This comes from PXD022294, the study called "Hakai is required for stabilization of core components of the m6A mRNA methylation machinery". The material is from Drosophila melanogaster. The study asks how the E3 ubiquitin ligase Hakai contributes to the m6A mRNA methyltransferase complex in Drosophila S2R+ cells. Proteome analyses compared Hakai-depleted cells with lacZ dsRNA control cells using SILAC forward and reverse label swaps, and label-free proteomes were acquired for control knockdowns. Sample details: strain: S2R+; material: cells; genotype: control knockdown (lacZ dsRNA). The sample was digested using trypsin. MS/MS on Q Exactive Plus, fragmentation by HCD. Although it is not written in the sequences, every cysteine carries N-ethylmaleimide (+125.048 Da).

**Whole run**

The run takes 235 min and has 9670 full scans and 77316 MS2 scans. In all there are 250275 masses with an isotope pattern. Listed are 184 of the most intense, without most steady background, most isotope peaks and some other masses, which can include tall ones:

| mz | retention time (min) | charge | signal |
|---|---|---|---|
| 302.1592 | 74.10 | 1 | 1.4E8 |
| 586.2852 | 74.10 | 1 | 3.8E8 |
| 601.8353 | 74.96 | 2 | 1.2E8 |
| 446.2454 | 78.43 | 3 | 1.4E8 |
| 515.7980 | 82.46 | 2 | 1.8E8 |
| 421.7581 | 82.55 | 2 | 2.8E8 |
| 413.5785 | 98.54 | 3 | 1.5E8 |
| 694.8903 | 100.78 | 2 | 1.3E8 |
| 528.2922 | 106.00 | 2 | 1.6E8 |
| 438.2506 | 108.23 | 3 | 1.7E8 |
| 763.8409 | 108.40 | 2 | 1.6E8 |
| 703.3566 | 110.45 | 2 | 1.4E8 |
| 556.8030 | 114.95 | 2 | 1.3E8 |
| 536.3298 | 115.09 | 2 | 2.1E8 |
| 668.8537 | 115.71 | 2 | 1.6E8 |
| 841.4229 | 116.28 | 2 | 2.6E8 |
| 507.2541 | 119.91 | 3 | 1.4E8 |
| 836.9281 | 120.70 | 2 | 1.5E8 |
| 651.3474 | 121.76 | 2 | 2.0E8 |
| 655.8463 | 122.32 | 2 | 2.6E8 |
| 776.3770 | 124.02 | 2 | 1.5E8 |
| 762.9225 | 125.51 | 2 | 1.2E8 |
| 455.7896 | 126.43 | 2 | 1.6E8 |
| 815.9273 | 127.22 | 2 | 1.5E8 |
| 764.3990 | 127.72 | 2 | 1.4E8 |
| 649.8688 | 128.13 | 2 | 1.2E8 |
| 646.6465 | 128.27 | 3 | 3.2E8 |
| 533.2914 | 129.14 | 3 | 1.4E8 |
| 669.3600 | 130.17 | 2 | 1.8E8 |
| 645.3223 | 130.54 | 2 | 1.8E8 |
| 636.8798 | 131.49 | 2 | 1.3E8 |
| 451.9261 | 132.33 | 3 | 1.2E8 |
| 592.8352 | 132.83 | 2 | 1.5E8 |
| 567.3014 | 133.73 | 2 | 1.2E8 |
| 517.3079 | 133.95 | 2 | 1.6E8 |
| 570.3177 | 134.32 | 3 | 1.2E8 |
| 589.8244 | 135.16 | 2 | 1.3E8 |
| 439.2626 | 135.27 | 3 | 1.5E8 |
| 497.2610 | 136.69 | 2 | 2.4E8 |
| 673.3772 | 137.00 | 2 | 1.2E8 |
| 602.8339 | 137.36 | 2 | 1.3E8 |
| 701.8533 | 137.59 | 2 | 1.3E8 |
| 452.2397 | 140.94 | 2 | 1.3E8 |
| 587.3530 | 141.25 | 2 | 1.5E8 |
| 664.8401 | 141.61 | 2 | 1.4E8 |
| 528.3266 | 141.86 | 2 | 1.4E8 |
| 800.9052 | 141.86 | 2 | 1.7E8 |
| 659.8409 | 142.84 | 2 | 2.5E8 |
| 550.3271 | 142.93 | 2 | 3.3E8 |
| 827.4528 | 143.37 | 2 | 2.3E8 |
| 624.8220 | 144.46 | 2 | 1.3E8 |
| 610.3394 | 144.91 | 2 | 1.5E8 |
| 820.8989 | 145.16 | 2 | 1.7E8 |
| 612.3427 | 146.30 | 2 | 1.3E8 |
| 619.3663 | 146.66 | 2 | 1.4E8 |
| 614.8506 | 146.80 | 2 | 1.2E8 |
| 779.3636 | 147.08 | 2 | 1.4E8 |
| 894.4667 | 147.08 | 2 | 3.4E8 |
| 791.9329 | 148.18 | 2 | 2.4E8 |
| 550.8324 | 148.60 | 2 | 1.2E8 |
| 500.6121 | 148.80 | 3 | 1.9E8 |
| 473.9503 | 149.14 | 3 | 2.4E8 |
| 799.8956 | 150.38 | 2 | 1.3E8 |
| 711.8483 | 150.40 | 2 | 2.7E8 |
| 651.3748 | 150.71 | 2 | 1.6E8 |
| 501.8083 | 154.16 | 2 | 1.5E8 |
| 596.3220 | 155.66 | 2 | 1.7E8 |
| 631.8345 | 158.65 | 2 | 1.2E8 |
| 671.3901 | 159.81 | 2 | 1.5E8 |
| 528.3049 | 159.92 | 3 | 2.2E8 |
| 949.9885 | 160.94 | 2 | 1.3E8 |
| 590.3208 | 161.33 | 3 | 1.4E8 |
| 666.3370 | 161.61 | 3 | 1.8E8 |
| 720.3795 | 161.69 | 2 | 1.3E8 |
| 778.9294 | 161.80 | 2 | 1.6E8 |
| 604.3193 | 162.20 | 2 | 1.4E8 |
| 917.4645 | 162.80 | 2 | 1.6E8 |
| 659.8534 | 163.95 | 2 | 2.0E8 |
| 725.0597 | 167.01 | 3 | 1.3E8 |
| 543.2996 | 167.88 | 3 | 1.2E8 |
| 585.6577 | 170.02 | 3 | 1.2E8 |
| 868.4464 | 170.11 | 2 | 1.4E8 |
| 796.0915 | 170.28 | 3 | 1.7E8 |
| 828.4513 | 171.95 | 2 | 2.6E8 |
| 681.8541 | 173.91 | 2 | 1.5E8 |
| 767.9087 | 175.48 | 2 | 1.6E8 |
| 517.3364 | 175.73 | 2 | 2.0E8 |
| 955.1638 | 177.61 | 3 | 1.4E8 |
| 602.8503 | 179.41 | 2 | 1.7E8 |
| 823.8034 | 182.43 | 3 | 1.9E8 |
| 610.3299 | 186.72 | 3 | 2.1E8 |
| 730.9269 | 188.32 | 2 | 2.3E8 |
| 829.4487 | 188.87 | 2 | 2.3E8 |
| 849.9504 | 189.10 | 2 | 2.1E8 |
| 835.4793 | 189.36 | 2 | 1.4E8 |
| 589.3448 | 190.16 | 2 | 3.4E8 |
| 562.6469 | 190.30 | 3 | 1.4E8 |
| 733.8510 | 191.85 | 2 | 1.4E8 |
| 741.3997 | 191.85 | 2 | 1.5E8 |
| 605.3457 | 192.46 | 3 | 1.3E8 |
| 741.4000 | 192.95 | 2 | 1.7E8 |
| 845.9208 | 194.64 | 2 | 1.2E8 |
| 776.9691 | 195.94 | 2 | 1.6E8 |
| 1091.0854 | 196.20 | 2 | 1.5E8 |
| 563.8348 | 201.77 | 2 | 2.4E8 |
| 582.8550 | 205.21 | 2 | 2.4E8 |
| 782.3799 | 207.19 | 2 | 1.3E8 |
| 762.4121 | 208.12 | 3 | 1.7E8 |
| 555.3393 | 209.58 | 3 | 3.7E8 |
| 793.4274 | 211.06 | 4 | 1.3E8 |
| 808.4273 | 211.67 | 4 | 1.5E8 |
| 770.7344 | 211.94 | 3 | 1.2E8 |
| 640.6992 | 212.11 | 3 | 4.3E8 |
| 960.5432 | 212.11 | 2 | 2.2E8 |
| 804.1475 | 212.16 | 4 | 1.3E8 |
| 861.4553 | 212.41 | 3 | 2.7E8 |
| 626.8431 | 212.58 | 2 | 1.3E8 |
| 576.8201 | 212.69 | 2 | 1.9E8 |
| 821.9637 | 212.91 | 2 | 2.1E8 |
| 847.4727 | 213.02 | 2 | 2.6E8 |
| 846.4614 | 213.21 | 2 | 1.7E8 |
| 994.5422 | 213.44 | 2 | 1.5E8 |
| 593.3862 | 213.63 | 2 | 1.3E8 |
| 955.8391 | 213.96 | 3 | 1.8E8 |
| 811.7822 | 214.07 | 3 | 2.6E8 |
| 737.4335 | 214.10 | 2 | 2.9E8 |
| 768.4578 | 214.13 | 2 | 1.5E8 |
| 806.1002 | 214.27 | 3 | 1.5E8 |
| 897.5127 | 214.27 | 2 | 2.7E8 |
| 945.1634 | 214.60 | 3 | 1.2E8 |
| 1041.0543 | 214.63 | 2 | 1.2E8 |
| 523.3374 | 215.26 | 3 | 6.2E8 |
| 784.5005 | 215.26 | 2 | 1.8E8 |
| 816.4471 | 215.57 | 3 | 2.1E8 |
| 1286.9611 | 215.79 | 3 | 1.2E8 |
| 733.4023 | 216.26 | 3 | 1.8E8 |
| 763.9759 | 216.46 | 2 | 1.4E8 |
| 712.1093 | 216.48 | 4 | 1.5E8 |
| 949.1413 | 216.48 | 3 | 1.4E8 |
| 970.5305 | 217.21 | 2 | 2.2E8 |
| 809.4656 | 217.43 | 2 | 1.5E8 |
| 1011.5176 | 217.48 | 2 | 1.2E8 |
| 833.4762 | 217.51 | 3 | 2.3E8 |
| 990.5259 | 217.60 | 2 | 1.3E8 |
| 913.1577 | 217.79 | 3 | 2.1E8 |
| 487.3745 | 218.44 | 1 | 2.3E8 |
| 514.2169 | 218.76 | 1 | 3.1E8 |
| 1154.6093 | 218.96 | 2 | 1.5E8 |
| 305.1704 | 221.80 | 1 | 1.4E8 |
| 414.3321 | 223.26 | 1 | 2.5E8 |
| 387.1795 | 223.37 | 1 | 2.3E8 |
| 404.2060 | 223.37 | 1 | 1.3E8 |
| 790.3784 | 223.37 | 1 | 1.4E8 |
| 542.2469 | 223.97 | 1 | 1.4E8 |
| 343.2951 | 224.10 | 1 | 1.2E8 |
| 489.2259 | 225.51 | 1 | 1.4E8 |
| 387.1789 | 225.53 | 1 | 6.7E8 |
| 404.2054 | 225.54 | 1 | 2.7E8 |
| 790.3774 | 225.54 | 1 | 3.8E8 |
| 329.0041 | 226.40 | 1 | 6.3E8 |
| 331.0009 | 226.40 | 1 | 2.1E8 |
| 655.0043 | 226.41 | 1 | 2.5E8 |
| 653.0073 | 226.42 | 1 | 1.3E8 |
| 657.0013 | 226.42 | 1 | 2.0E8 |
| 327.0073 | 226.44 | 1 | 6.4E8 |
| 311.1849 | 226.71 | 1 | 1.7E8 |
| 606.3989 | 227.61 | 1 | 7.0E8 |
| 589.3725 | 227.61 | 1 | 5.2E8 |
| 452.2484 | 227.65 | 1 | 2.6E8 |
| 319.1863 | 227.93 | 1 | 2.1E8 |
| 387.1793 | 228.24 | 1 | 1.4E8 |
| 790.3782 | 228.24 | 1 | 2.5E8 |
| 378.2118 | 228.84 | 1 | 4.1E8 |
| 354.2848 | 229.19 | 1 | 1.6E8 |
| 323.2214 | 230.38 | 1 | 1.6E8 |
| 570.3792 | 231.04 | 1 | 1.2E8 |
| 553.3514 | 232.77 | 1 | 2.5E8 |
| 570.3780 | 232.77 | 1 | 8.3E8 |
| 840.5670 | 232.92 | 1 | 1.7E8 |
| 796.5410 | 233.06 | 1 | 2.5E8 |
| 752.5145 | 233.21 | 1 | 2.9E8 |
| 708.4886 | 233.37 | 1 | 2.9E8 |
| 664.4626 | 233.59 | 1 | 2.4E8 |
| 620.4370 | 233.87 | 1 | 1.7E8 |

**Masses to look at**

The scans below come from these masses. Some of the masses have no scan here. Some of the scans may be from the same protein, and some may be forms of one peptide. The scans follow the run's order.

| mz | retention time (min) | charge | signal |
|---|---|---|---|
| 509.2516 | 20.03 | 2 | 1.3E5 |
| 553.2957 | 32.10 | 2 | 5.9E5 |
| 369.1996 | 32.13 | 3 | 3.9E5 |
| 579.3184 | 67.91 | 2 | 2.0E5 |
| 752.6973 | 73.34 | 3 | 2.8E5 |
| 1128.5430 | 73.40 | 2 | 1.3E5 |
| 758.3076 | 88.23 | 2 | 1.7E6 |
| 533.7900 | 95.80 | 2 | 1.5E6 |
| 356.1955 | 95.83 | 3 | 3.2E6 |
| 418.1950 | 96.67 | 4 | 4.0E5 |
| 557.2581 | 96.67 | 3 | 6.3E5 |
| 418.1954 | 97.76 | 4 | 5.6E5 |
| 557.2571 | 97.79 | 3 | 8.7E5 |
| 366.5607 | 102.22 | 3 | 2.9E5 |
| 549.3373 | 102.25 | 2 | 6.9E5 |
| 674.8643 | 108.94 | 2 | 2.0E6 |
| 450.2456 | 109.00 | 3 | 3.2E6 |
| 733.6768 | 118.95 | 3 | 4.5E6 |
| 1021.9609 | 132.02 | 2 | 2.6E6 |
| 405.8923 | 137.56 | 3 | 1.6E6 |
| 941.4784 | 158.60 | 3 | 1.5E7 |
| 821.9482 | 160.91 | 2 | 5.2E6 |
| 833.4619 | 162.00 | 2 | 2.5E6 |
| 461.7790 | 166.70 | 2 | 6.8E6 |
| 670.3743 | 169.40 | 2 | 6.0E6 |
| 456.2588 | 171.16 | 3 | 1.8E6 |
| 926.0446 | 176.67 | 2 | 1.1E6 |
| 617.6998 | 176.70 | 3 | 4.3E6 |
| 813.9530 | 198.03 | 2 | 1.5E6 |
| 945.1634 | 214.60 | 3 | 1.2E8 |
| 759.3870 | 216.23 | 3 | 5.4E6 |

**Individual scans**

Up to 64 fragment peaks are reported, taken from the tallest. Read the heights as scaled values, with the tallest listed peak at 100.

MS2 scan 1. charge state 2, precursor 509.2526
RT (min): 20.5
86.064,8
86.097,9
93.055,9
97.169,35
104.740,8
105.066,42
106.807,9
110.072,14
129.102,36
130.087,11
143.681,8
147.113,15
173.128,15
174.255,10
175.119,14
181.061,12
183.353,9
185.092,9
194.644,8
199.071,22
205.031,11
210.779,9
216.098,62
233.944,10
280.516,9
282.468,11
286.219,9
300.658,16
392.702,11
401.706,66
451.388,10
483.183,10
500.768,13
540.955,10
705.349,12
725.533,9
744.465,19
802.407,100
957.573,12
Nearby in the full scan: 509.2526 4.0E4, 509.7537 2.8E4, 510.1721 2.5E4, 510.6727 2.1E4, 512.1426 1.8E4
Ion assignments: no assignments
Interpretation: unassigned

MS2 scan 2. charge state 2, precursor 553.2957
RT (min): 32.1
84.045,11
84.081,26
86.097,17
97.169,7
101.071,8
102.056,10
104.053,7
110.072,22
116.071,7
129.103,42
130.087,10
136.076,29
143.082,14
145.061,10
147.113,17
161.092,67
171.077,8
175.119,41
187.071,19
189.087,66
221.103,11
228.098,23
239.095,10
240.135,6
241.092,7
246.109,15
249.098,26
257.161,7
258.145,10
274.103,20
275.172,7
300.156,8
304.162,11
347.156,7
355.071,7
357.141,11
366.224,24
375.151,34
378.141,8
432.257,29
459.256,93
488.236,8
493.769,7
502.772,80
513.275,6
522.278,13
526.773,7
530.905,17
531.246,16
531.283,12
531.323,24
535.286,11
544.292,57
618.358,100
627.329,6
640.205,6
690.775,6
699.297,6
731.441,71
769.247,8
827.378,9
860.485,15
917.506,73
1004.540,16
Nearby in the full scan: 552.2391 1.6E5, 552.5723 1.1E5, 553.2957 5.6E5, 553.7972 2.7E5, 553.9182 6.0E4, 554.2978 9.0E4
Ion assignments:
* 175.119 = y_1
* 304.162 = y_2
* 432.257 = y_3
* 531.323 = y_4
* 618.358 = y_5
* 731.441 = y_6
* 366.224 = y_6^2
* 860.485 = y_7
* 917.506 = y_8
* 459.256 = y_8^2
* 1004.540 = y_9
* 502.772 = y_9^2
* 189.087 = b_2
* 246.109 = b_3
* 375.151 = b_4
* 488.236 = b_5
* 493.769 = y_9-18^2
* 171.077 = b_2-18
* 228.098 = b_3-18
* 357.141 = b_4-18
* 161.092 = a_2
* 347.156 = a_4
* 544.292 = precursor-18^2
* 145.061 = int(SG)
* 187.071 = int(GE)
* 240.135 = int(KE-18)
* 258.145 = int(KE)
* 274.103 = int(SGE)
* 300.156 = int(GEL)
* 84.045 = Imm-E-18
* 84.081 = Imm-K-17
* 86.097 = Imm-L/I
* 102.056 = Imm-E
Interpretation: TSGELSVKER
Conf.: high
From: Ubiquitin-protein ligase E3C (Dmel\CG3356, Q9W196)

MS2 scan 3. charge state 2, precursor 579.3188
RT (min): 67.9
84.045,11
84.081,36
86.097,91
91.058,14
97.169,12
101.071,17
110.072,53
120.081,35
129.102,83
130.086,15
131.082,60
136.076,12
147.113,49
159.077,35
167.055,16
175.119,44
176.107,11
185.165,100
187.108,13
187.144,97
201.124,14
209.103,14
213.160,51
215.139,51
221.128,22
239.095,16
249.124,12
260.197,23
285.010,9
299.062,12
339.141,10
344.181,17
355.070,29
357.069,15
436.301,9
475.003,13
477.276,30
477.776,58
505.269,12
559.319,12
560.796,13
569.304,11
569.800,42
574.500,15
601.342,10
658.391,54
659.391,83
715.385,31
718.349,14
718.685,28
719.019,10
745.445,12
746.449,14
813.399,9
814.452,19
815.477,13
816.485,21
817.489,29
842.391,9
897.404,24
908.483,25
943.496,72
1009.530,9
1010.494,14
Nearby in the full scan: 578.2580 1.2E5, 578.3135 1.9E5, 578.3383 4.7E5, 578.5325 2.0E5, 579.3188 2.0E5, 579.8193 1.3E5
Ion assignments:
* 175.119 = y_1
* 601.342 = y_5
* 715.385 = y_6
* 814.452 = y_7
* 943.496 = y_8
* 215.139 = b_2
* 344.181 = b_3
* 187.144 = a_2
* 84.045 = Imm-E-18
* 86.097 = Imm-L/I
* 101.071 = Imm-Q
Interpretation: TIEVNAQVQR
Conf.: high
From: Probable cleavage and polyadenylation specificity factor subunit 2 (Cpsf100, Q9V3D6)

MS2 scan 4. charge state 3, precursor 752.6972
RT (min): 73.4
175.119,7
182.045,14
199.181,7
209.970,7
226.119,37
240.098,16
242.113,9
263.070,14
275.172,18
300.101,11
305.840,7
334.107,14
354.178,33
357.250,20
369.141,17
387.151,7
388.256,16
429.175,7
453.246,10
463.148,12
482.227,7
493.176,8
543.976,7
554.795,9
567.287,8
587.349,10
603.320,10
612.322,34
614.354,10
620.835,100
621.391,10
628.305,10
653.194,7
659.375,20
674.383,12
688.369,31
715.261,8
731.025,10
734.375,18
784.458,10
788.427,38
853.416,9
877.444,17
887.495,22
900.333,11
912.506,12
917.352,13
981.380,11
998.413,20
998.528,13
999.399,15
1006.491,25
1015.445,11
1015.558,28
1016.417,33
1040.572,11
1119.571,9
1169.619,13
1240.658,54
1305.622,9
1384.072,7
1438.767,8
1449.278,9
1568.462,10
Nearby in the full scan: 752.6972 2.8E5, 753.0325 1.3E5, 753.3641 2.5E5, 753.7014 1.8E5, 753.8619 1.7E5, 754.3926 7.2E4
Ion assignments:
* 275.172 = y_2
* 388.256 = y_3
* 587.349 = y_5
* 674.383 = y_6
* 788.427 = y_7
* 887.495 = y_8
* 1015.558 = y_9
* 1240.658 = y_11
* 620.835 = y_11^2
* 917.352 = b_12
* 1016.417 = b_13
* 998.528 = y_9-17
* 612.322 = y_11-17^2
* 900.333 = b_12-17
* 998.413 = b_13-18
* 999.399 = b_13-17
* 226.119 = int(PQ)
* 354.178 = int(PQQ)
* 453.246 = int(VPQQ)
* 567.287 = int(PQQVN)
Interpretation: GGANM[Oxidation]QGGGGGGVPQQVNSAQIQK
Conf.: fairly high
From: Uncharacterized protein, isoform A (Dmel\CG10555, Q9W3G1)
Likely interfering peptide: EQEIEAM[Oxidation]PTSLNK (2+), giving b_3 387.151, y_6 659.375, y_8 877.444, y_9 1006.491, y_10 1119.571

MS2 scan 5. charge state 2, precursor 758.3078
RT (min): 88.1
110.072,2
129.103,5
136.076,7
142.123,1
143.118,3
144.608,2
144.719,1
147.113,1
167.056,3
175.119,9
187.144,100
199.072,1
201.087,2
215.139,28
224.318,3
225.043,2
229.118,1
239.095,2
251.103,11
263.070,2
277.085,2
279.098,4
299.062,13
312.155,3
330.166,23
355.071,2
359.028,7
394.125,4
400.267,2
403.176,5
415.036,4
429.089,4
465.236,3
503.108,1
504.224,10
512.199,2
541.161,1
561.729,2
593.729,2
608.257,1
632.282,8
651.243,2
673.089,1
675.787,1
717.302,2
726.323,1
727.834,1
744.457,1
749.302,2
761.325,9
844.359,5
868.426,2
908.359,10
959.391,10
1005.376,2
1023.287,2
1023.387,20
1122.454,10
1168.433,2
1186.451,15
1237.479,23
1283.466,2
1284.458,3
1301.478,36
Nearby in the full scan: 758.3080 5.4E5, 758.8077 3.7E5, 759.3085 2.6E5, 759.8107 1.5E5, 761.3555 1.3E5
Ion assignments:
* 175.119 = y_1
* 403.176 = y_2
* 504.224 = y_3
* 632.282 = y_4
* 761.325 = y_5
* 908.359 = y_6
* 1023.387 = y_7
* 512.199 = y_7^2
* 1186.451 = y_8
* 593.729 = y_8^2
* 1301.478 = y_9
* 651.243 = y_9^2
* 215.139 = b_2
* 330.166 = b_3
* 608.257 = b_5
* 844.359 = y_6-64
* 959.391 = y_7-64
* 1005.376 = y_7-18
* 1122.454 = y_8-64
* 1168.433 = y_8-18
* 561.729 = y_8-64^2
* 1237.479 = y_9-64
* 1283.466 = y_9-18
* 1284.458 = y_9-17
* 312.155 = b_3-18
* 187.144 = a_2
* 749.302 = precursor-18^2
* 229.118 = int(LD)
* 251.103 = int(DY-28)
* 263.070 = int(DM[Oxidation])
* 277.085 = int(M[Oxidation]E)
* 279.098 = int(DY)
* 394.125 = int(DYD)
* 541.161 = int(DYDM[Oxidation])
* 136.076 = Imm-Y
Interpretation: TLDYDM[Oxidation]EQTCR
Conf.: high
From: Ubiquitin-protein ligase E3C (Dmel\CG3356, Q9W196)

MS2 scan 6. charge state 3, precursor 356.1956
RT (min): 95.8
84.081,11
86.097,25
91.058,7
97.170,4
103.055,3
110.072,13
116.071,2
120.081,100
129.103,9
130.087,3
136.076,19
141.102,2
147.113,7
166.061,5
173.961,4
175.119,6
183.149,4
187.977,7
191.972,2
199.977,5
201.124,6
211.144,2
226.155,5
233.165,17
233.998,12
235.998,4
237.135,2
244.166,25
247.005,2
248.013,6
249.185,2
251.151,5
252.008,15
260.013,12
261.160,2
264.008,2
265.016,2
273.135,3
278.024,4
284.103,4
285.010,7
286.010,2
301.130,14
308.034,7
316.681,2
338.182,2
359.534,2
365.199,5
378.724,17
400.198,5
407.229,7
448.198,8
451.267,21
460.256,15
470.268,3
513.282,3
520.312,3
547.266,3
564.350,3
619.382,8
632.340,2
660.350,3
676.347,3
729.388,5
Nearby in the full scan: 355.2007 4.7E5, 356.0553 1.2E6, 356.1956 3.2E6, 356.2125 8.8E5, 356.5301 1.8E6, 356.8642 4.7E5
Ion assignments:
* 147.113 = y_1
* 244.166 = y_2
* 407.229 = y_3
* 520.312 = y_4
* 619.382 = y_5
* 378.724 = y_6^2
* 460.256 = y_7^2
* 448.198 = b_3
* 547.266 = b_4
* 660.350 = b_5
* 129.103 = y_1-18
* 130.087 = y_1-17
* 226.155 = y_2-18
* 237.135 = int(HV)
* 273.135 = int(YH-28)
* 301.130 = int(YH)
* 400.198 = int(YHV)
* 513.282 = int(YHVL)
* 84.081 = Imm-K-17
* 86.097 = Imm-L/I
* 110.072 = Imm-H
* 120.081 = Imm-F
* 136.076 = Imm-Y
Interpretation: FYHVLYPK
Conf.: high
From: Protein YIPF (CG3652, A0APR8)

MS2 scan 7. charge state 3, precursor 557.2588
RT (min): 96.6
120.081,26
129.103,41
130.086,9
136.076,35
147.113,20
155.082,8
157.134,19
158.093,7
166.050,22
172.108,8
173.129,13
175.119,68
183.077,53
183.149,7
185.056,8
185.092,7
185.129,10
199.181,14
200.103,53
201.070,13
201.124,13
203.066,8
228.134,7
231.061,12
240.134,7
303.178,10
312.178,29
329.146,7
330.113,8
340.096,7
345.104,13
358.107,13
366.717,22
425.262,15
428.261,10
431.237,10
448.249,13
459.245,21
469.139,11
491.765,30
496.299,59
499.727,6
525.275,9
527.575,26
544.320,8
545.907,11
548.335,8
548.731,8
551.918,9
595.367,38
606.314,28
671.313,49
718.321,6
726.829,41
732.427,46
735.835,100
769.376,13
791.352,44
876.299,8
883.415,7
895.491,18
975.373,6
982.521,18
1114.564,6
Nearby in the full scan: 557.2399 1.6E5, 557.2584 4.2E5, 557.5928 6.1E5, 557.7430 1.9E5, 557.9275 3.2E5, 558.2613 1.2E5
Ion assignments:
* 175.119 = y_1
* 312.178 = y_2
* 425.262 = y_3
* 496.299 = y_4
* 595.367 = y_5
* 732.427 = y_6
* 366.717 = y_6^2
* 895.491 = y_7
* 448.249 = y_7^2
* 982.521 = y_8
* 491.765 = y_8^2
* 671.313 = y_10^2
* 735.835 = y_11^2
* 200.103 = b_2
* 329.146 = b_3
* 158.093 = y_1-17
* 726.829 = y_11-18^2
* 791.352 = y_12-17^2
* 183.077 = b_2-17
* 172.108 = a_2
* 157.134 = int(AL-28)
* 185.129 = int(AL)
* 330.113 = int(EC-28)
* 340.096 = int(EC-18)
* 358.107 = int(EC)
* 136.076 = Imm-Y
Interpretation: AQECMSYHVALHR
Conf.: high
From: Uncharacterized protein, isoform A (Dmel\CG10555, Q9W3G1)

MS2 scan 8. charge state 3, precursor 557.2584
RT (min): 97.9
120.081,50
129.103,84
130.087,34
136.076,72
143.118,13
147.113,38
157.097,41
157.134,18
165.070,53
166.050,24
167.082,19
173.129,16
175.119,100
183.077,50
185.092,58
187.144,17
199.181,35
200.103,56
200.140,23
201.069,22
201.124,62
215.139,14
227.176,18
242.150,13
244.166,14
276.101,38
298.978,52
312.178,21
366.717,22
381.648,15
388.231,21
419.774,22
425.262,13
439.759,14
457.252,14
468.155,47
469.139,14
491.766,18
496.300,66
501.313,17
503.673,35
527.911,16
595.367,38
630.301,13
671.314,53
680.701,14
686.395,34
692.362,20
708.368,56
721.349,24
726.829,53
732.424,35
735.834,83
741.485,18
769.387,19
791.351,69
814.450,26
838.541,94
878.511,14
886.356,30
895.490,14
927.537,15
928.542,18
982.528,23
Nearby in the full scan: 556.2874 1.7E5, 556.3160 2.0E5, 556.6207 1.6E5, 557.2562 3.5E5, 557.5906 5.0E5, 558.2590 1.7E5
Same precursor as scan 7. Shared peaks include that scan's y_5, y_6, y_6^2, y_7, y_8, y_8^2, y_10^2 and y_11^2.
Ion assignments:
* 175.119 = y_1
* 312.178 = y_2
* 425.262 = y_3
* 496.300 = y_4
* 595.367 = y_5
* 732.424 = y_6
* 366.717 = y_6^2
* 895.490 = y_7
* 982.528 = y_8
* 491.766 = y_8^2
* 671.314 = y_10^2
* 735.834 = y_11^2
* 200.103 = b_2
* 726.829 = y_11-18^2
* 791.351 = y_12-17^2
* 183.077 = b_2-17
* 136.076 = Imm-Y
Interpretation: AQECMSYHVALHR
Conf.: high
From: Uncharacterized protein, isoform A (Dmel\CG10555, Q9W3G1)

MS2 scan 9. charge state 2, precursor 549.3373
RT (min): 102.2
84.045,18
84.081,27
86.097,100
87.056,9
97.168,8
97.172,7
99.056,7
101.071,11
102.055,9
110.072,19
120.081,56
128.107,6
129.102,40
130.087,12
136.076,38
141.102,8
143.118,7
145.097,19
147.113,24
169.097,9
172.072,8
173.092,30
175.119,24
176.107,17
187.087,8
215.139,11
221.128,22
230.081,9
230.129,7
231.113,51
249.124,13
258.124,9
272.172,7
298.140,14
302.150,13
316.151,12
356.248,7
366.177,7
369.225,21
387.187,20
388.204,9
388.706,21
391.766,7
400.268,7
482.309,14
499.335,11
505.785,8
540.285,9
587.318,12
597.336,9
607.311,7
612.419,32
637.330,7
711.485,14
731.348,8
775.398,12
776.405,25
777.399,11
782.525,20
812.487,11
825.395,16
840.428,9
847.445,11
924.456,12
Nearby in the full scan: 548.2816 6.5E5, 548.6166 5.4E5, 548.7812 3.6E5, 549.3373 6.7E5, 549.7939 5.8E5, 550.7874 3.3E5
Ion assignments:
* 175.119 = y_1
* 272.172 = y_2
* 400.268 = y_3
* 499.335 = y_4
* 612.419 = y_5
* 711.485 = y_6
* 356.248 = y_6^2
* 782.525 = y_7
* 391.766 = y_7^2
* 316.151 = b_3
* 387.187 = b_4
* 482.309 = y_4-17
* 298.140 = b_3-18
* 84.081 = Imm-K-17
* 86.097 = Imm-L/I
Interpretation: DSLAVLVKPR
Conf.: high
From: GH08173p (AC, Q0E8E1)

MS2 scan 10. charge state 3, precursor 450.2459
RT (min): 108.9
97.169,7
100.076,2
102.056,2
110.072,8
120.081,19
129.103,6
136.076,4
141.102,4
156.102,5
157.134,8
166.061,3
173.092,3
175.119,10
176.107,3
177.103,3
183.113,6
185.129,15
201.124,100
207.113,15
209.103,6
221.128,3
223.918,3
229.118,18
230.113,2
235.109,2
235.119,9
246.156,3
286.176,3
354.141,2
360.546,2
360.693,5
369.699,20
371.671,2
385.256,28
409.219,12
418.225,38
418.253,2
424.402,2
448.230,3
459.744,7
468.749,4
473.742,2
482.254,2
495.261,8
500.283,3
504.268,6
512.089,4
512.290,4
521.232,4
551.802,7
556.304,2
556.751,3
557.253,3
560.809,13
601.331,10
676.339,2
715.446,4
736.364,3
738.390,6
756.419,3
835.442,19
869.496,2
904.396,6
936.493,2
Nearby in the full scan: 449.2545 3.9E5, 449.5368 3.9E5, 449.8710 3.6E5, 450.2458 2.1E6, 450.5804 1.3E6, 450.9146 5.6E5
Ion assignments:
* 175.119 = y_1
* 385.256 = y_3
* 500.283 = y_4
* 601.331 = y_5
* 738.390 = y_6
* 369.699 = y_6^2
* 835.442 = y_7
* 418.225 = y_7^2
* 936.493 = y_8
* 468.749 = y_8^2
* 504.268 = y_9^2
* 560.809 = y_10^2
* 229.118 = b_2
* 360.693 = y_6-18^2
* 409.219 = y_7-18^2
* 459.744 = y_8-18^2
* 495.261 = y_9-18^2
* 551.802 = y_10-18^2
* 201.124 = a_2
* 157.134 = int(LA-28)
* 173.092 = int(AT)
* 185.129 = int(LA)
* 235.119 = int(PH)
* 286.176 = int(LAT)
* 354.141 = int(HTD)
* 110.072 = Imm-H
Interpretation: DILATPHTDPLR
Conf.: high
From: Ubiquitin-protein ligase E3C (Dmel\CG3356, Q9W196)

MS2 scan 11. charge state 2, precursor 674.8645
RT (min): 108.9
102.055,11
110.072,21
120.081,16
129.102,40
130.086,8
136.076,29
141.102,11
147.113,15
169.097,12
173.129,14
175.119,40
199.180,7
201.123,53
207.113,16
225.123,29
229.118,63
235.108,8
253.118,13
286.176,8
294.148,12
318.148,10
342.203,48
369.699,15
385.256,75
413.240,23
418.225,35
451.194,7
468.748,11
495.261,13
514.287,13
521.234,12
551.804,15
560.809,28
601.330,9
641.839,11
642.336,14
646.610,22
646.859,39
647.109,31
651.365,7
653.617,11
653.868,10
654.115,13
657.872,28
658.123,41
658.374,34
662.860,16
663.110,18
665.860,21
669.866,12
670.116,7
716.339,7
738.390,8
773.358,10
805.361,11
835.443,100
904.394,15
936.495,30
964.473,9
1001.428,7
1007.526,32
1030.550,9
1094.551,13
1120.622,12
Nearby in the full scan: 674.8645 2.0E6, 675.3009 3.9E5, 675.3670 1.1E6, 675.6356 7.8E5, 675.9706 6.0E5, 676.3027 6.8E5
The same neutral mass as scan 10, in a different charge state and at about the same time. Recurring here: that scan's y_5, y_6, y_6^2, y_7, y_7^2, y_8, y_8^2 and y_10^2.
Ion assignments:
* 175.119 = y_1
* 385.256 = y_3
* 601.330 = y_5
* 738.390 = y_6
* 369.699 = y_6^2
* 835.443 = y_7
* 418.225 = y_7^2
* 936.495 = y_8
* 468.748 = y_8^2
* 1007.526 = y_9
* 1120.622 = y_10
* 560.809 = y_10^2
* 229.118 = b_2
* 342.203 = b_3
* 413.240 = b_4
* 514.287 = b_5
* 964.473 = b_9
* 495.261 = y_9-18^2
* 551.804 = y_10-18^2
* 201.123 = a_2
* 665.860 = precursor-18^2
* 286.176 = int(LAT)
* 451.194 = int(PHTD)
* 110.072 = Imm-H
Interpretation: DILATPHTDPLR
Conf.: high
From: Ubiquitin-protein ligase E3C (Dmel\CG3356, Q9W196)

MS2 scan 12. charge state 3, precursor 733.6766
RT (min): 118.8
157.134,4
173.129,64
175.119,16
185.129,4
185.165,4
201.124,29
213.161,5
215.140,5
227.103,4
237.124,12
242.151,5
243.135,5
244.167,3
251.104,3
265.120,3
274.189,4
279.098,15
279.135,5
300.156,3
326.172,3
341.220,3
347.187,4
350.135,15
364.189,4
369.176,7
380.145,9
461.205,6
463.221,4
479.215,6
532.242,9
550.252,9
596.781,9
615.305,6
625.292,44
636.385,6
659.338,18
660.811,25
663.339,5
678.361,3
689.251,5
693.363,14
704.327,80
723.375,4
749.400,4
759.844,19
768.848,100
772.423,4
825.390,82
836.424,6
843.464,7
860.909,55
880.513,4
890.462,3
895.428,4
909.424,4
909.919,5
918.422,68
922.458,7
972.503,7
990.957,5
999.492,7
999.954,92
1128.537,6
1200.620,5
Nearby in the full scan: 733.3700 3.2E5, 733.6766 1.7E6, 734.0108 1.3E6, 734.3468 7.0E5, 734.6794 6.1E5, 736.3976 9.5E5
Ion assignments:
* 175.119 = y_1
* 693.363 = y_6
* 347.187 = y_6^2
* 895.428 = y_8
* 596.781 = y_11^2
* 625.292 = y_12^2
* 660.811 = y_13^2
* 704.327 = y_14^2
* 768.848 = y_15^2
* 825.390 = y_16^2
* 860.909 = y_17^2
* 918.422 = y_18^2
* 999.954 = y_19^2
* 201.124 = b_2
* 364.189 = b_3
* 479.215 = b_4
* 550.252 = b_5
* 663.339 = b_6
* 759.844 = y_15-18^2
* 909.424 = y_18-18^2
* 990.957 = y_19-18^2
* 461.205 = b_4-18
* 532.242 = b_5-18
* 173.129 = a_2
* 157.134 = int(AL-28)
* 185.129 = int(AL)
* 215.140 = int(LE-28)
* 243.135 = int(LE)
* 251.104 = int(YD-28)
* 279.098 = int(YD)
* 300.156 = int(DAL)
* 350.135 = int(YDA)
* 463.221 = int(LYDA)
* 909.919 = y_18-18^2 isotope
Interpretation: SLYDALESAGPAESDSTSSRR
Conf.: high
From: Ubiquitin-protein ligase E3C (Dmel\CG3356, Q9W196)

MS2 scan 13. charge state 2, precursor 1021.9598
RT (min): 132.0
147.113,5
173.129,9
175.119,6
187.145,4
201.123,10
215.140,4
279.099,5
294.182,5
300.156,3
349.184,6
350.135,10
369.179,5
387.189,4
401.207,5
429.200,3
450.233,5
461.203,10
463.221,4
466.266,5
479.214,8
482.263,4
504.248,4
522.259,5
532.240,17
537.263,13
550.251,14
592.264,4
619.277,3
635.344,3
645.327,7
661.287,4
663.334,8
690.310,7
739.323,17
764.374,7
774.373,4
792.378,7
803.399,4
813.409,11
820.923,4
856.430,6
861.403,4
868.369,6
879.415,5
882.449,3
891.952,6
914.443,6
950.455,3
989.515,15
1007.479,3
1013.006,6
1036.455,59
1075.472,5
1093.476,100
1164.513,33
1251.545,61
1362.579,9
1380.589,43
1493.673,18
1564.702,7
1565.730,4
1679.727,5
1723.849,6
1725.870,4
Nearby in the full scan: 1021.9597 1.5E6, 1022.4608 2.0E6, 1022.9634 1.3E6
Against scan 12, the neutral mass is about 156.10 Da lighter. Recurring here: scan 12's b_2, b_4, b_5, b_6 and y_1. Moved by the same mass: scan 12's y_6 to 537.263 (y_5 here), y_8 to 739.323 (y_7 here).
Ion assignments:
* 175.119 = y_1
* 349.184 = y_3
* 450.233 = y_4
* 537.263 = y_5
* 739.323 = y_7
* 868.369 = y_8
* 1036.455 = y_10
* 1093.476 = y_11
* 1164.513 = y_12
* 1251.545 = y_13
* 1380.589 = y_14
* 1493.673 = y_15
* 1564.702 = y_16
* 1679.727 = y_17
* 201.123 = b_2
* 479.214 = b_4
* 550.251 = b_5
* 663.334 = b_6
* 792.378 = b_7
* 879.415 = b_8
* 950.455 = b_9
* 1075.472 = y_11-18
* 1362.579 = y_14-18
* 461.203 = b_4-18
* 532.240 = b_5-18
* 645.327 = b_6-18
* 774.373 = b_7-18
* 861.403 = b_8-18
* 173.129 = a_2
* 522.259 = a_5
* 635.344 = a_6
* 279.099 = int(YD)
* 300.156 = int(DAL)
* 350.135 = int(YDA)
* 429.200 = int(DALE)
* 463.221 = int(LYDA)
Interpretation: SLYDALESAGPAESDSTSSR
Conf.: high
From: Ubiquitin-protein ligase E3C (Dmel\CG3356, Q9W196)

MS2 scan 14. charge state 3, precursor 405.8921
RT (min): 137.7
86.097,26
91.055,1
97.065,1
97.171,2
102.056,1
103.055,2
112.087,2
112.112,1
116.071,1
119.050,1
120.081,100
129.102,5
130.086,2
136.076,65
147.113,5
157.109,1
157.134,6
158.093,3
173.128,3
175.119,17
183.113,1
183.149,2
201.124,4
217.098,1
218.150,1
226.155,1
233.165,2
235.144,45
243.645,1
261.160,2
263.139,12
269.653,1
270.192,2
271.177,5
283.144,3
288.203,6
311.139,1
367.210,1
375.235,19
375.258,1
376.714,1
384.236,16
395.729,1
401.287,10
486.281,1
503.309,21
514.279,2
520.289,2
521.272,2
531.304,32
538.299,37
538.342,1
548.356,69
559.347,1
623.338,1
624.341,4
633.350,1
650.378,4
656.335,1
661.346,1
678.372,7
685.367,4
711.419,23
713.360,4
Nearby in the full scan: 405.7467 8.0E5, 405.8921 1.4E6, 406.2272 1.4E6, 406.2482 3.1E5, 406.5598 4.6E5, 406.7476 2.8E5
Ion assignments:
* 175.119 = y_1
* 288.203 = y_2
* 375.235 = y_3
* 538.299 = y_4
* 269.653 = y_4^2
* 685.367 = y_5
* 270.192 = b_2
* 384.236 = b_3
* 531.304 = b_4
* 678.372 = b_5
* 157.109 = y_1-18
* 158.093 = y_1-17
* 271.177 = y_2-17
* 520.289 = y_4-18
* 367.210 = b_3-17
* 514.279 = b_4-17
* 661.346 = b_5-17
* 503.309 = a_4
* 650.378 = a_5
* 173.128 = int(SI-28)
* 183.113 = int(SI-18)
* 201.124 = int(SI)
* 283.144 = int(FY-28)
* 311.139 = int(FY)
* 86.097 = Imm-L/I
* 112.087 = Imm-R-17
* 120.081 = Imm-F
* 136.076 = Imm-Y
Interpretation: RLNFFYSIR
Conf.: high
From: Ubiquitin-protein ligase E3C (Dmel\CG3356, Q9W196)

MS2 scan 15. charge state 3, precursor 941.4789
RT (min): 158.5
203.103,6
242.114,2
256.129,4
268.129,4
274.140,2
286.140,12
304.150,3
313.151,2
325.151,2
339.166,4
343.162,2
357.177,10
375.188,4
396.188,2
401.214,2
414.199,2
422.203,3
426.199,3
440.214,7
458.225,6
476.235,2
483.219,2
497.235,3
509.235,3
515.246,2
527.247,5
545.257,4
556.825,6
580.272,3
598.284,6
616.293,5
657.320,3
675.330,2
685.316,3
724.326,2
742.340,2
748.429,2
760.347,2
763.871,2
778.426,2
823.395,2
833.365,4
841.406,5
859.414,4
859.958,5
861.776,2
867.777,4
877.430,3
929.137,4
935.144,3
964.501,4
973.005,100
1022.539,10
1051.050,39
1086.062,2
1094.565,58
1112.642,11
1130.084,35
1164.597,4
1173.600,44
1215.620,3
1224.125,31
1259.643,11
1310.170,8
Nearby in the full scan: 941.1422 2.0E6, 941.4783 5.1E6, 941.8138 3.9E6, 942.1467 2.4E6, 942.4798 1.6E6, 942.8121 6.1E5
Ion assignments:
* 1112.642 = y_9
* 556.825 = y_9^2
* 778.426 = y_13^2
* 859.958 = y_14^2
* 973.005 = y_16^2
* 1022.539 = y_17^2
* 1051.050 = y_18^2
* 1094.565 = y_19^2
* 1130.084 = y_20^2
* 1173.600 = y_21^2
* 1224.125 = y_22^2
* 1259.643 = y_23^2
* 1310.170 = y_24^2
* 203.103 = b_2
* 304.150 = b_3
* 375.188 = b_4
* 476.235 = b_5
* 877.430 = b_10
* 964.501 = y_16-17^2
* 1086.062 = y_19-17^2
* 1164.597 = y_21-18^2
* 1215.620 = y_22-17^2
* 286.140 = b_3-18
* 357.177 = b_4-18
* 458.225 = b_5-18
* 545.257 = b_6-18
* 616.293 = b_7-18
* 760.347 = b_9-18
* 859.414 = b_10-18
* 935.144 = precursor-18^3
* 256.129 = int(TTA-18)
* 274.140 = int(TTA)
Interpretation: TTTATSASGVPEYNTLDEPIRETVLR as its M+1 isotope
Conf.: fairly high
From: Protein YIPF (CG3652, A0APR8)

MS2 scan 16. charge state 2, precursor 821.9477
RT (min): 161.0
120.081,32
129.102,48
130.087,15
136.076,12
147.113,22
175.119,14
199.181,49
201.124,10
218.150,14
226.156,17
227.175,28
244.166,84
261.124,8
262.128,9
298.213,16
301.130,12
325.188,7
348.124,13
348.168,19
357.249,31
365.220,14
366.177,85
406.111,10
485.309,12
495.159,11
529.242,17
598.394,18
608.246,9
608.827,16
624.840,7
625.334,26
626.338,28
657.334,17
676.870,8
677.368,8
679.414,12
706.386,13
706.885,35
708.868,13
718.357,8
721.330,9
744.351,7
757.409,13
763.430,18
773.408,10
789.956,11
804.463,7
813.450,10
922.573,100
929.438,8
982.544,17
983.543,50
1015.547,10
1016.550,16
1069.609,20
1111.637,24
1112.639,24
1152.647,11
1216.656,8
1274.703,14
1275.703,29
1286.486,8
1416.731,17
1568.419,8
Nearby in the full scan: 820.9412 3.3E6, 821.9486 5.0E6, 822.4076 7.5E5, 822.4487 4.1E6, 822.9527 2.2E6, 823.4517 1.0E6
Ion assignments:
* 147.113 = y_1
* 244.166 = y_2
* 357.249 = y_3
* 485.309 = y_4
* 598.394 = y_5
* 922.573 = y_8
* 1069.609 = y_9
* 1216.656 = y_10
* 608.827 = y_10^2
* 1416.731 = y_12
* 708.868 = y_12^2
* 227.175 = b_2
* 298.213 = b_3
* 721.330 = b_6
* 129.102 = y_1-18
* 130.087 = y_1-17
* 226.156 = y_2-18
* 1152.647 = y_10-64
* 676.870 = y_12-64^2
* 199.181 = a_2
* 789.956 = precursor-64^2
* 325.188 = int(PNI)
* 348.124 = int(AEM[Oxidation])
* 495.159 = int(AEM[Oxidation]M[Oxidation])
* 679.414 = int(PNILQL)
* 677.368 = y_12-64^2 isotope
Interpretation: LIAEM[Oxidation]M[Oxidation]PNILQLPK
Conf.: high
From: Ubiquitin-protein ligase E3C (Dmel\CG3356, Q9W196)

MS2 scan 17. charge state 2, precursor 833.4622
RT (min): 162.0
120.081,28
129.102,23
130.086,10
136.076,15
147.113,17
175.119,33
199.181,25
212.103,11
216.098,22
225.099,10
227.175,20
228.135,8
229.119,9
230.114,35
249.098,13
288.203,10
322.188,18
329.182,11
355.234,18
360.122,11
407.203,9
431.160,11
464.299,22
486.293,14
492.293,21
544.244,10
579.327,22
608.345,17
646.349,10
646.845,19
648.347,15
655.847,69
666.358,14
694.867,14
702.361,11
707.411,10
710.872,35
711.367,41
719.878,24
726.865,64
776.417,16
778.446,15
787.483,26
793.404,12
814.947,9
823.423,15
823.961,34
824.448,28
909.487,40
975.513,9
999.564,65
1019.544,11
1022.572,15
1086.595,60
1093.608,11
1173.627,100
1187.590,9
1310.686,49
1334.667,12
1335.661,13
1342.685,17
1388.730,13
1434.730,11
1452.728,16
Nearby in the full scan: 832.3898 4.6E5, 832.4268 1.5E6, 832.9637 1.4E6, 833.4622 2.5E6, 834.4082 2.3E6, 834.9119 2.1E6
Ion assignments:
* 175.119 = y_1
* 288.203 = y_2
* 787.483 = y_6
* 999.564 = y_8
* 1086.595 = y_9
* 1173.627 = y_10
* 1310.686 = y_11
* 655.847 = y_11^2
* 719.878 = y_12^2
* 776.417 = y_13^2
* 227.175 = b_2
* 355.234 = b_3
* 492.293 = b_4
* 579.327 = b_5
* 666.358 = b_6
* 646.845 = y_11-18^2
* 710.872 = y_12-18^2
* 711.367 = y_12-17^2
* 648.347 = b_6-18
* 199.181 = a_2
* 464.299 = a_4
* 823.961 = precursor-18^2
* 824.448 = precursor-17^2
* 225.099 = int(HS)
Interpretation: LLQHSSPDSLWLLR as its M+1 isotope
Conf.: high
From: Ubiquitin-protein ligase E3C (Dmel\CG3356, Q9W196)

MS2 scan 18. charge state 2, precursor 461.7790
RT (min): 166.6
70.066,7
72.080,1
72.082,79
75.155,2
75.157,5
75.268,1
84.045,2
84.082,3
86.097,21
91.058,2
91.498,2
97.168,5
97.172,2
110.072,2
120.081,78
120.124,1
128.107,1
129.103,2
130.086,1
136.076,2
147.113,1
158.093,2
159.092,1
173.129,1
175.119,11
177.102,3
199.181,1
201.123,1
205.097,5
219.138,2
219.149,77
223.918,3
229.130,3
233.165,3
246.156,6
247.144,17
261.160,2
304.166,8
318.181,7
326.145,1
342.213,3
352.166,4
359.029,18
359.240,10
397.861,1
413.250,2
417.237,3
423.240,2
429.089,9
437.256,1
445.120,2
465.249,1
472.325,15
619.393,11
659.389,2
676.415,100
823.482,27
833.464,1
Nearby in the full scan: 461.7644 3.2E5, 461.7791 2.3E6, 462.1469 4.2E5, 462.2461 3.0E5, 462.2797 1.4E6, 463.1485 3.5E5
Ion assignments:
* 175.119 = y_1
* 246.156 = y_2
* 359.240 = y_3
* 472.325 = y_4
* 619.393 = y_5
* 676.415 = y_6
* 823.482 = y_7
* 247.144 = b_2
* 304.166 = b_3
* 158.093 = y_1-17
* 342.213 = y_3-17
* 659.389 = b_6-18
* 219.149 = a_2
* 177.102 = int(FG-28)
* 205.097 = int(FG)
* 233.165 = int(FL-28)
* 261.160 = int(FL)
* 318.181 = int(GFL)
* 352.166 = int(FGF)
* 465.249 = int(FGFL)
* 72.082 = Imm-V
* 86.097 = Imm-L/I
* 120.081 = Imm-F
Interpretation: VFGFLIAR
Conf.: high
From: Ubiquitin-protein ligase E3C (Dmel\CG3356, Q9W196)

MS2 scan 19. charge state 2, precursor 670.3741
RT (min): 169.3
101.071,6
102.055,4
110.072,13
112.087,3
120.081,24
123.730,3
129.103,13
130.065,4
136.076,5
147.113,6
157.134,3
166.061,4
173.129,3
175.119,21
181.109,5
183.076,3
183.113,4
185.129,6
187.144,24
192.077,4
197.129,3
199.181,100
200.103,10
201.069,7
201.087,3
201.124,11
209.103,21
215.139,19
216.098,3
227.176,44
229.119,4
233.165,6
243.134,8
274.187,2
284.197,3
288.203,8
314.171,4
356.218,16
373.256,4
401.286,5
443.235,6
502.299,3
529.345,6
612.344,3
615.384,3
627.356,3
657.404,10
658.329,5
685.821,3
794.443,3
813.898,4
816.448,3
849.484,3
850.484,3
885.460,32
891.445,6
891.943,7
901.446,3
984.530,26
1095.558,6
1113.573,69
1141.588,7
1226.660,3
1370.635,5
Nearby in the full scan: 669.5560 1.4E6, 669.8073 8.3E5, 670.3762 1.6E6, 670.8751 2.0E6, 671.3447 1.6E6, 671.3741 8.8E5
Ion assignments:
* 175.119 = y_1
* 288.203 = y_2
* 401.286 = y_3
* 529.345 = y_4
* 657.404 = y_5
* 885.460 = y_6
* 443.235 = y_6^2
* 984.530 = y_7
* 1113.573 = y_8
* 1226.660 = y_9
* 227.176 = b_2
* 356.218 = b_3
* 1095.558 = y_8-18
* 199.181 = a_2
* 201.124 = int(EV-28)
* 215.139 = int(IE-28)
* 229.119 = int(EV)
* 243.134 = int(IE)
* 101.071 = Imm-Q
* 102.055 = Imm-E
* 112.087 = Imm-R-17
Interpretation: LIEVCQQILR
Conf.: high
From: Ubiquitin-protein ligase E3C (Dmel\CG3356, Q9W196)

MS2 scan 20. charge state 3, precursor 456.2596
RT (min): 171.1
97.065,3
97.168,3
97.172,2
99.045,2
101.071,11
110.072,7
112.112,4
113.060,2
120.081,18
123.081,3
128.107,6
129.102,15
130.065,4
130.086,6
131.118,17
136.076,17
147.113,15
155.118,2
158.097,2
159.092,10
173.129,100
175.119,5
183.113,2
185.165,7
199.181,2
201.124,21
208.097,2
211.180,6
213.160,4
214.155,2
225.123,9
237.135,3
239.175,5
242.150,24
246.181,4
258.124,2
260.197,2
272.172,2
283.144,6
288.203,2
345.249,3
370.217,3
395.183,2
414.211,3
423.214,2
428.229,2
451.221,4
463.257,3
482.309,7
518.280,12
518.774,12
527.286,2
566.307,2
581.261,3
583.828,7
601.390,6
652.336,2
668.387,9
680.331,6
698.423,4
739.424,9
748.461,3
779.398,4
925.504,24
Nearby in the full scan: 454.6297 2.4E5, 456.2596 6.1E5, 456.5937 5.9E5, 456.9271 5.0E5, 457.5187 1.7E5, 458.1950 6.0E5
Ion assignments:
* 147.113 = y_1
* 246.181 = y_2
* 345.249 = y_3
* 173.129 = y_3^2
* 482.309 = y_4
* 668.387 = y_5
* 739.424 = y_6
* 370.217 = y_6^2
* 925.504 = y_7
* 463.257 = y_7^2
* 527.286 = y_8^2
* 583.828 = y_9^2
* 201.124 = b_2
* 129.102 = y_1-18
* 130.086 = y_1-17
* 518.774 = y_8-17^2
* 183.113 = b_2-18
* 185.165 = int(VL-28)
* 213.160 = int(VL)
* 214.155 = int(LQ-28)
* 237.135 = int(HV)
* 242.150 = int(LQ)
* 258.124 = int(WA)
* 395.183 = int(AWH)
* 423.214 = int(WHV)
* 428.229 = int(LQW)
* 581.261 = int(WAWH)
* 101.071 = Imm-Q
* 110.072 = Imm-H
* 159.092 = Imm-W
Interpretation: TVLQWAWHVVK
Conf.: high
From: GH08173p (AC, Q0E8E1)

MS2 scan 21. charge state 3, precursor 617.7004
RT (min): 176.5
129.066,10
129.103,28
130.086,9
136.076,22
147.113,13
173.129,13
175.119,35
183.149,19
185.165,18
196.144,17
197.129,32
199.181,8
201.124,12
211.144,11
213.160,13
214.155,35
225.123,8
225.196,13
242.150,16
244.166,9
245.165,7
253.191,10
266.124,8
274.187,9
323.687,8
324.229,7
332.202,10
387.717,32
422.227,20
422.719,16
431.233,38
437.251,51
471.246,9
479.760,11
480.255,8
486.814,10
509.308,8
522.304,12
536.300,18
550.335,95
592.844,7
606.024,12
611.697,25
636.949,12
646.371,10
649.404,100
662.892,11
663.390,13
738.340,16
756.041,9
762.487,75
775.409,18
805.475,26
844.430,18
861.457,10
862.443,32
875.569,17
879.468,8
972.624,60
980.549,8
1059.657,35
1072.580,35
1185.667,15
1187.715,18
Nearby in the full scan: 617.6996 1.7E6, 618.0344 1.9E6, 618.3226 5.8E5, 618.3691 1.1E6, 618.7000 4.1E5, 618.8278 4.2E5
Ion assignments:
* 175.119 = y_1
* 274.187 = y_2
* 437.251 = y_3
* 550.335 = y_4
* 649.404 = y_5
* 762.487 = y_6
* 875.569 = y_7
* 972.624 = y_8
* 486.814 = y_8^2
* 1059.657 = y_9
* 1187.715 = y_10
* 662.892 = y_11^2
* 805.475 = y_14^2
* 242.150 = b_2
* 879.468 = b_8
* 225.123 = b_2-17
* 509.308 = b_5-18
* 646.371 = b_6-18
* 323.687 = b_6-18^2
* 775.409 = b_7-17
* 387.717 = b_7-18^2
* 861.457 = b_8-18
* 862.443 = b_8-17
* 431.233 = b_8-18^2
* 479.760 = b_9-18^2
* 480.255 = b_9-17^2
* 1072.580 = b_10-17
* 536.300 = b_10-18^2
* 1185.667 = b_11-17
* 592.844 = b_11-18^2
* 214.155 = a_2
* 611.697 = precursor-18^3
* 183.149 = int(PL-28)
* 185.165 = int(LV-28)
* 211.144 = int(PL)
* 213.160 = int(LV)
* 266.124 = int(HQ)
* 324.229 = int(PLL)
* 136.076 = Imm-Y
* 663.390 = y_11^2 isotope
Interpretation: QLATLHQSPLLVIYVR
Conf.: high
From: Ubiquitin-protein ligase E3C (Dmel\CG3356, Q9W196)

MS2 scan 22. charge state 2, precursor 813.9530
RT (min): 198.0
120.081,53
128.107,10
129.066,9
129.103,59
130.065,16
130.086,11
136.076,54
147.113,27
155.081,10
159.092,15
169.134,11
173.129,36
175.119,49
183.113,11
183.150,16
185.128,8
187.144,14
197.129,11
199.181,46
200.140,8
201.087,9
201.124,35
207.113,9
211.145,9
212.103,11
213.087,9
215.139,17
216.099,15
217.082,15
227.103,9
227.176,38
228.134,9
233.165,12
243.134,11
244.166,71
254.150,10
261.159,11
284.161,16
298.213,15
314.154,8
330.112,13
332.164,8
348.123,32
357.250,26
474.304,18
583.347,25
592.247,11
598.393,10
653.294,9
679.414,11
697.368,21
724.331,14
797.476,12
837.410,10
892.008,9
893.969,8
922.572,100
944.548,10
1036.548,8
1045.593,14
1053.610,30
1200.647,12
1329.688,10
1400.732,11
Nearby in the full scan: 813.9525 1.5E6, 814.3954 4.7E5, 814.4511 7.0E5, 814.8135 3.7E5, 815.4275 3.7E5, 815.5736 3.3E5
Against scan 16, the neutral mass is about 15.99 Da lighter. Shared peaks include scan 16's b_2, b_3, y_1, y_2, y_3, y_5 and y_8. Moved by the same mass: scan 16's y_9 to 1053.610, y_10 to 1200.647, y_12 to 1400.732.
Ion assignments:
* 147.113 = y_1
* 244.166 = y_2
* 357.250 = y_3
* 598.393 = y_5
* 922.572 = y_8
* 1053.610 = y_9
* 1200.647 = y_10
* 1329.688 = y_11
* 1400.732 = y_12
* 227.176 = b_2
* 298.213 = b_3
* 129.103 = y_1-18
* 130.086 = y_1-17
* 199.181 = a_2
* 330.112 = int(AEM[Oxidation]-18)
* 348.123 = int(AEM[Oxidation])
* 679.414 = int(PNILQL)
Interpretation: LIAEM[Oxidation]MPNILQLPK
Conf.: fairly high
From: Ubiquitin-protein ligase E3C (Dmel\CG3356, Q9W196)

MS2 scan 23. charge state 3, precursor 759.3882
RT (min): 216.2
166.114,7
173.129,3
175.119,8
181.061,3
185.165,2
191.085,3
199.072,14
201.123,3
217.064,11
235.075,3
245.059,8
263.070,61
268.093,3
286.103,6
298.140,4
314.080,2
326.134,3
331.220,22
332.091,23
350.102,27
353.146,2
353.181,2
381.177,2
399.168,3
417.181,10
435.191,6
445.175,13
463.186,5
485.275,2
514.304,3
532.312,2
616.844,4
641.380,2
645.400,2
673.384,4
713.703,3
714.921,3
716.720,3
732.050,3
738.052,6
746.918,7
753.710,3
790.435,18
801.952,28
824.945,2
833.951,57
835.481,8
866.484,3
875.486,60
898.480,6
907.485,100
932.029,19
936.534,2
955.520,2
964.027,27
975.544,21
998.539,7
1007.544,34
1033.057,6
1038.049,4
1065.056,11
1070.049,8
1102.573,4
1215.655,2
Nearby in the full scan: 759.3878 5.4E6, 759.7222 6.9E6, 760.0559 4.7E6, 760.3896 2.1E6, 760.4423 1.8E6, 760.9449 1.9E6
Ion assignments:
* 175.119 = y_1
* 331.220 = y_2
* 166.114 = y_2^2
* 616.844 = y_10^2
* 673.384 = y_11^2
* 746.918 = y_12^2
* 790.435 = y_13^2
* 833.951 = y_14^2
* 907.485 = y_15^2
* 964.027 = y_16^2
* 1007.544 = y_17^2
* 1065.056 = y_18^2
* 263.070 = b_2
* 350.102 = b_3
* 463.186 = b_4
* 1102.573 = y_9-17
* 1215.655 = y_10-17
* 714.921 = y_12-64^2
* 801.952 = y_14-64^2
* 824.945 = y_14-18^2
* 875.486 = y_15-64^2
* 898.480 = y_15-18^2
* 932.029 = y_16-64^2
* 955.520 = y_16-17^2
* 975.544 = y_17-64^2
* 998.539 = y_17-18^2
* 1033.057 = y_18-64^2
* 199.072 = b_2-64
* 245.059 = b_2-18
* 286.103 = b_3-64
* 332.091 = b_3-18
* 445.175 = b_4-18
* 235.075 = a_2
* 435.191 = a_4
* 738.052 = precursor-64^3
* 753.710 = precursor-17^3
* 173.129 = int(SI-28)
* 201.123 = int(SI)
Interpretation: M[Oxidation]DSIFSSFLLNSLM[Oxidation]VLDRR
Conf.: high
From: Ubiquitin-protein ligase E3C (Dmel\CG3356, Q9W196)

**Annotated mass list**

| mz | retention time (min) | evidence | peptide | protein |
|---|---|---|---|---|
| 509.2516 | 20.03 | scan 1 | unassigned | - |
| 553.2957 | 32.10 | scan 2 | TSGELSVKER | Ubiquitin-protein ligase E3C (Q9W196) |
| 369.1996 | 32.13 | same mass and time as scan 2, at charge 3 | TSGELSVKER | Ubiquitin-protein ligase E3C (Q9W196) |
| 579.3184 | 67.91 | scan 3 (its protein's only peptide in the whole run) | TIEVNAQVQR | Cpsf100 (rests on one peptide) |
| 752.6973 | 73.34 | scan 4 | GGANM[Oxidation]QGGGGGGVPQQVNSAQIQK | Uncharacterized protein, isoform A (Q9W3G1) |
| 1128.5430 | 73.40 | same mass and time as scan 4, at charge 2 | GGANM[Oxidation]QGGGGGGVPQQVNSAQIQK | Uncharacterized protein, isoform A (Q9W3G1) |
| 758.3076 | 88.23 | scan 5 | TLDYDM[Oxidation]EQTCR | Ubiquitin-protein ligase E3C (Q9W196) |
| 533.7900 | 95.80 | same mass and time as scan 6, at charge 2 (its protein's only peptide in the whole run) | FYHVLYPK | Protein YIPF (A0APR8) (rests on one peptide) |
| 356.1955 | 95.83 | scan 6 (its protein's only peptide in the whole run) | FYHVLYPK | Protein YIPF (A0APR8) (rests on one peptide) |
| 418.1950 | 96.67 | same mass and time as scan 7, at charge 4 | AQECMSYHVALHR | Uncharacterized protein, isoform A (Q9W3G1) |
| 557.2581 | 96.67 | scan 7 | AQECMSYHVALHR | Uncharacterized protein, isoform A (Q9W3G1) |
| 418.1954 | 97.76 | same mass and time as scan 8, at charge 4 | AQECMSYHVALHR | Uncharacterized protein, isoform A (Q9W3G1) |
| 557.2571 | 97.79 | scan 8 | AQECMSYHVALHR | Uncharacterized protein, isoform A (Q9W3G1) |
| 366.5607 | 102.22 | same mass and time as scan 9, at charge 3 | DSLAVLVKPR | GH08173p (Q0E8E1) |
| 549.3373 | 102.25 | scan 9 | DSLAVLVKPR | GH08173p (Q0E8E1) |
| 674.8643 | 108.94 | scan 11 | DILATPHTDPLR | Ubiquitin-protein ligase E3C (Q9W196) |
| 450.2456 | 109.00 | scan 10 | DILATPHTDPLR | Ubiquitin-protein ligase E3C (Q9W196) |
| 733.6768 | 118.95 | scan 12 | SLYDALESAGPAESDSTSSRR | Ubiquitin-protein ligase E3C (Q9W196) |
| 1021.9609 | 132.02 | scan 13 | SLYDALESAGPAESDSTSSR | Ubiquitin-protein ligase E3C (Q9W196) |
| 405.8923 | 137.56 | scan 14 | RLNFFYSIR | Ubiquitin-protein ligase E3C (Q9W196) |
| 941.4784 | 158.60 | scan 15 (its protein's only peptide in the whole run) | TTTATSASGVPEYNTLDEPIRETVLR as its M+1 isotope | Protein YIPF (A0APR8) (rests on one peptide) |
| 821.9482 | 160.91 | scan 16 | LIAEM[Oxidation]M[Oxidation]PNILQLPK | Ubiquitin-protein ligase E3C (Q9W196) |
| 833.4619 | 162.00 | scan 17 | LLQHSSPDSLWLLR as its M+1 isotope | Ubiquitin-protein ligase E3C (Q9W196) |
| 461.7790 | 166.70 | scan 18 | VFGFLIAR | Ubiquitin-protein ligase E3C (Q9W196) |
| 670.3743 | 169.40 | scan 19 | LIEVCQQILR | Ubiquitin-protein ligase E3C (Q9W196) |
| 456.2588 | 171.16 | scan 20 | TVLQWAWHVVK | GH08173p (Q0E8E1) |
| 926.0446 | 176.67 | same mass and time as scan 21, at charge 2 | QLATLHQSPLLVIYVR | Ubiquitin-protein ligase E3C (Q9W196) |
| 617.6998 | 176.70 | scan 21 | QLATLHQSPLLVIYVR | Ubiquitin-protein ligase E3C (Q9W196) |
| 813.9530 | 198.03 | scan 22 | LIAEM[Oxidation]MPNILQLPK | Ubiquitin-protein ligase E3C (Q9W196) |
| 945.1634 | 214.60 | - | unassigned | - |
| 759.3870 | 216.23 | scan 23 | M[Oxidation]DSIFSSFLLNSLM[Oxidation]VLDRR | Ubiquitin-protein ligase E3C (Q9W196) |

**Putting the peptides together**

- Scans 2, 5, 10, 11, 12, 13, 14, 16, 17, 18, 19, 21, 22 and 23: 12 peptides of Ubiquitin-protein ligase E3C (Dmel\CG3356, Q9W196). These scans cover residues 96-104, 112-121, 126-139, 191-198, 264-275, 296-316, 332-380 and 415-435 of its 1122 residues.
- Scans 4, 7 and 8: 2 peptides of Uncharacterized protein, isoform A (Dmel\CG10555, Q9W3G1). These scans cover residues 127-150 and 171-183 of its 926 residues.
- Scans 6 and 15: 2 peptides of Protein YIPF (CG3652, A0APR8). These scans cover residues 28-53 and 62-69 of its 224 residues.
- Scans 9 and 20: 2 peptides of GH08173p (AC, Q0E8E1). These scans cover residues 45-55 and 300-309 of its 533 residues.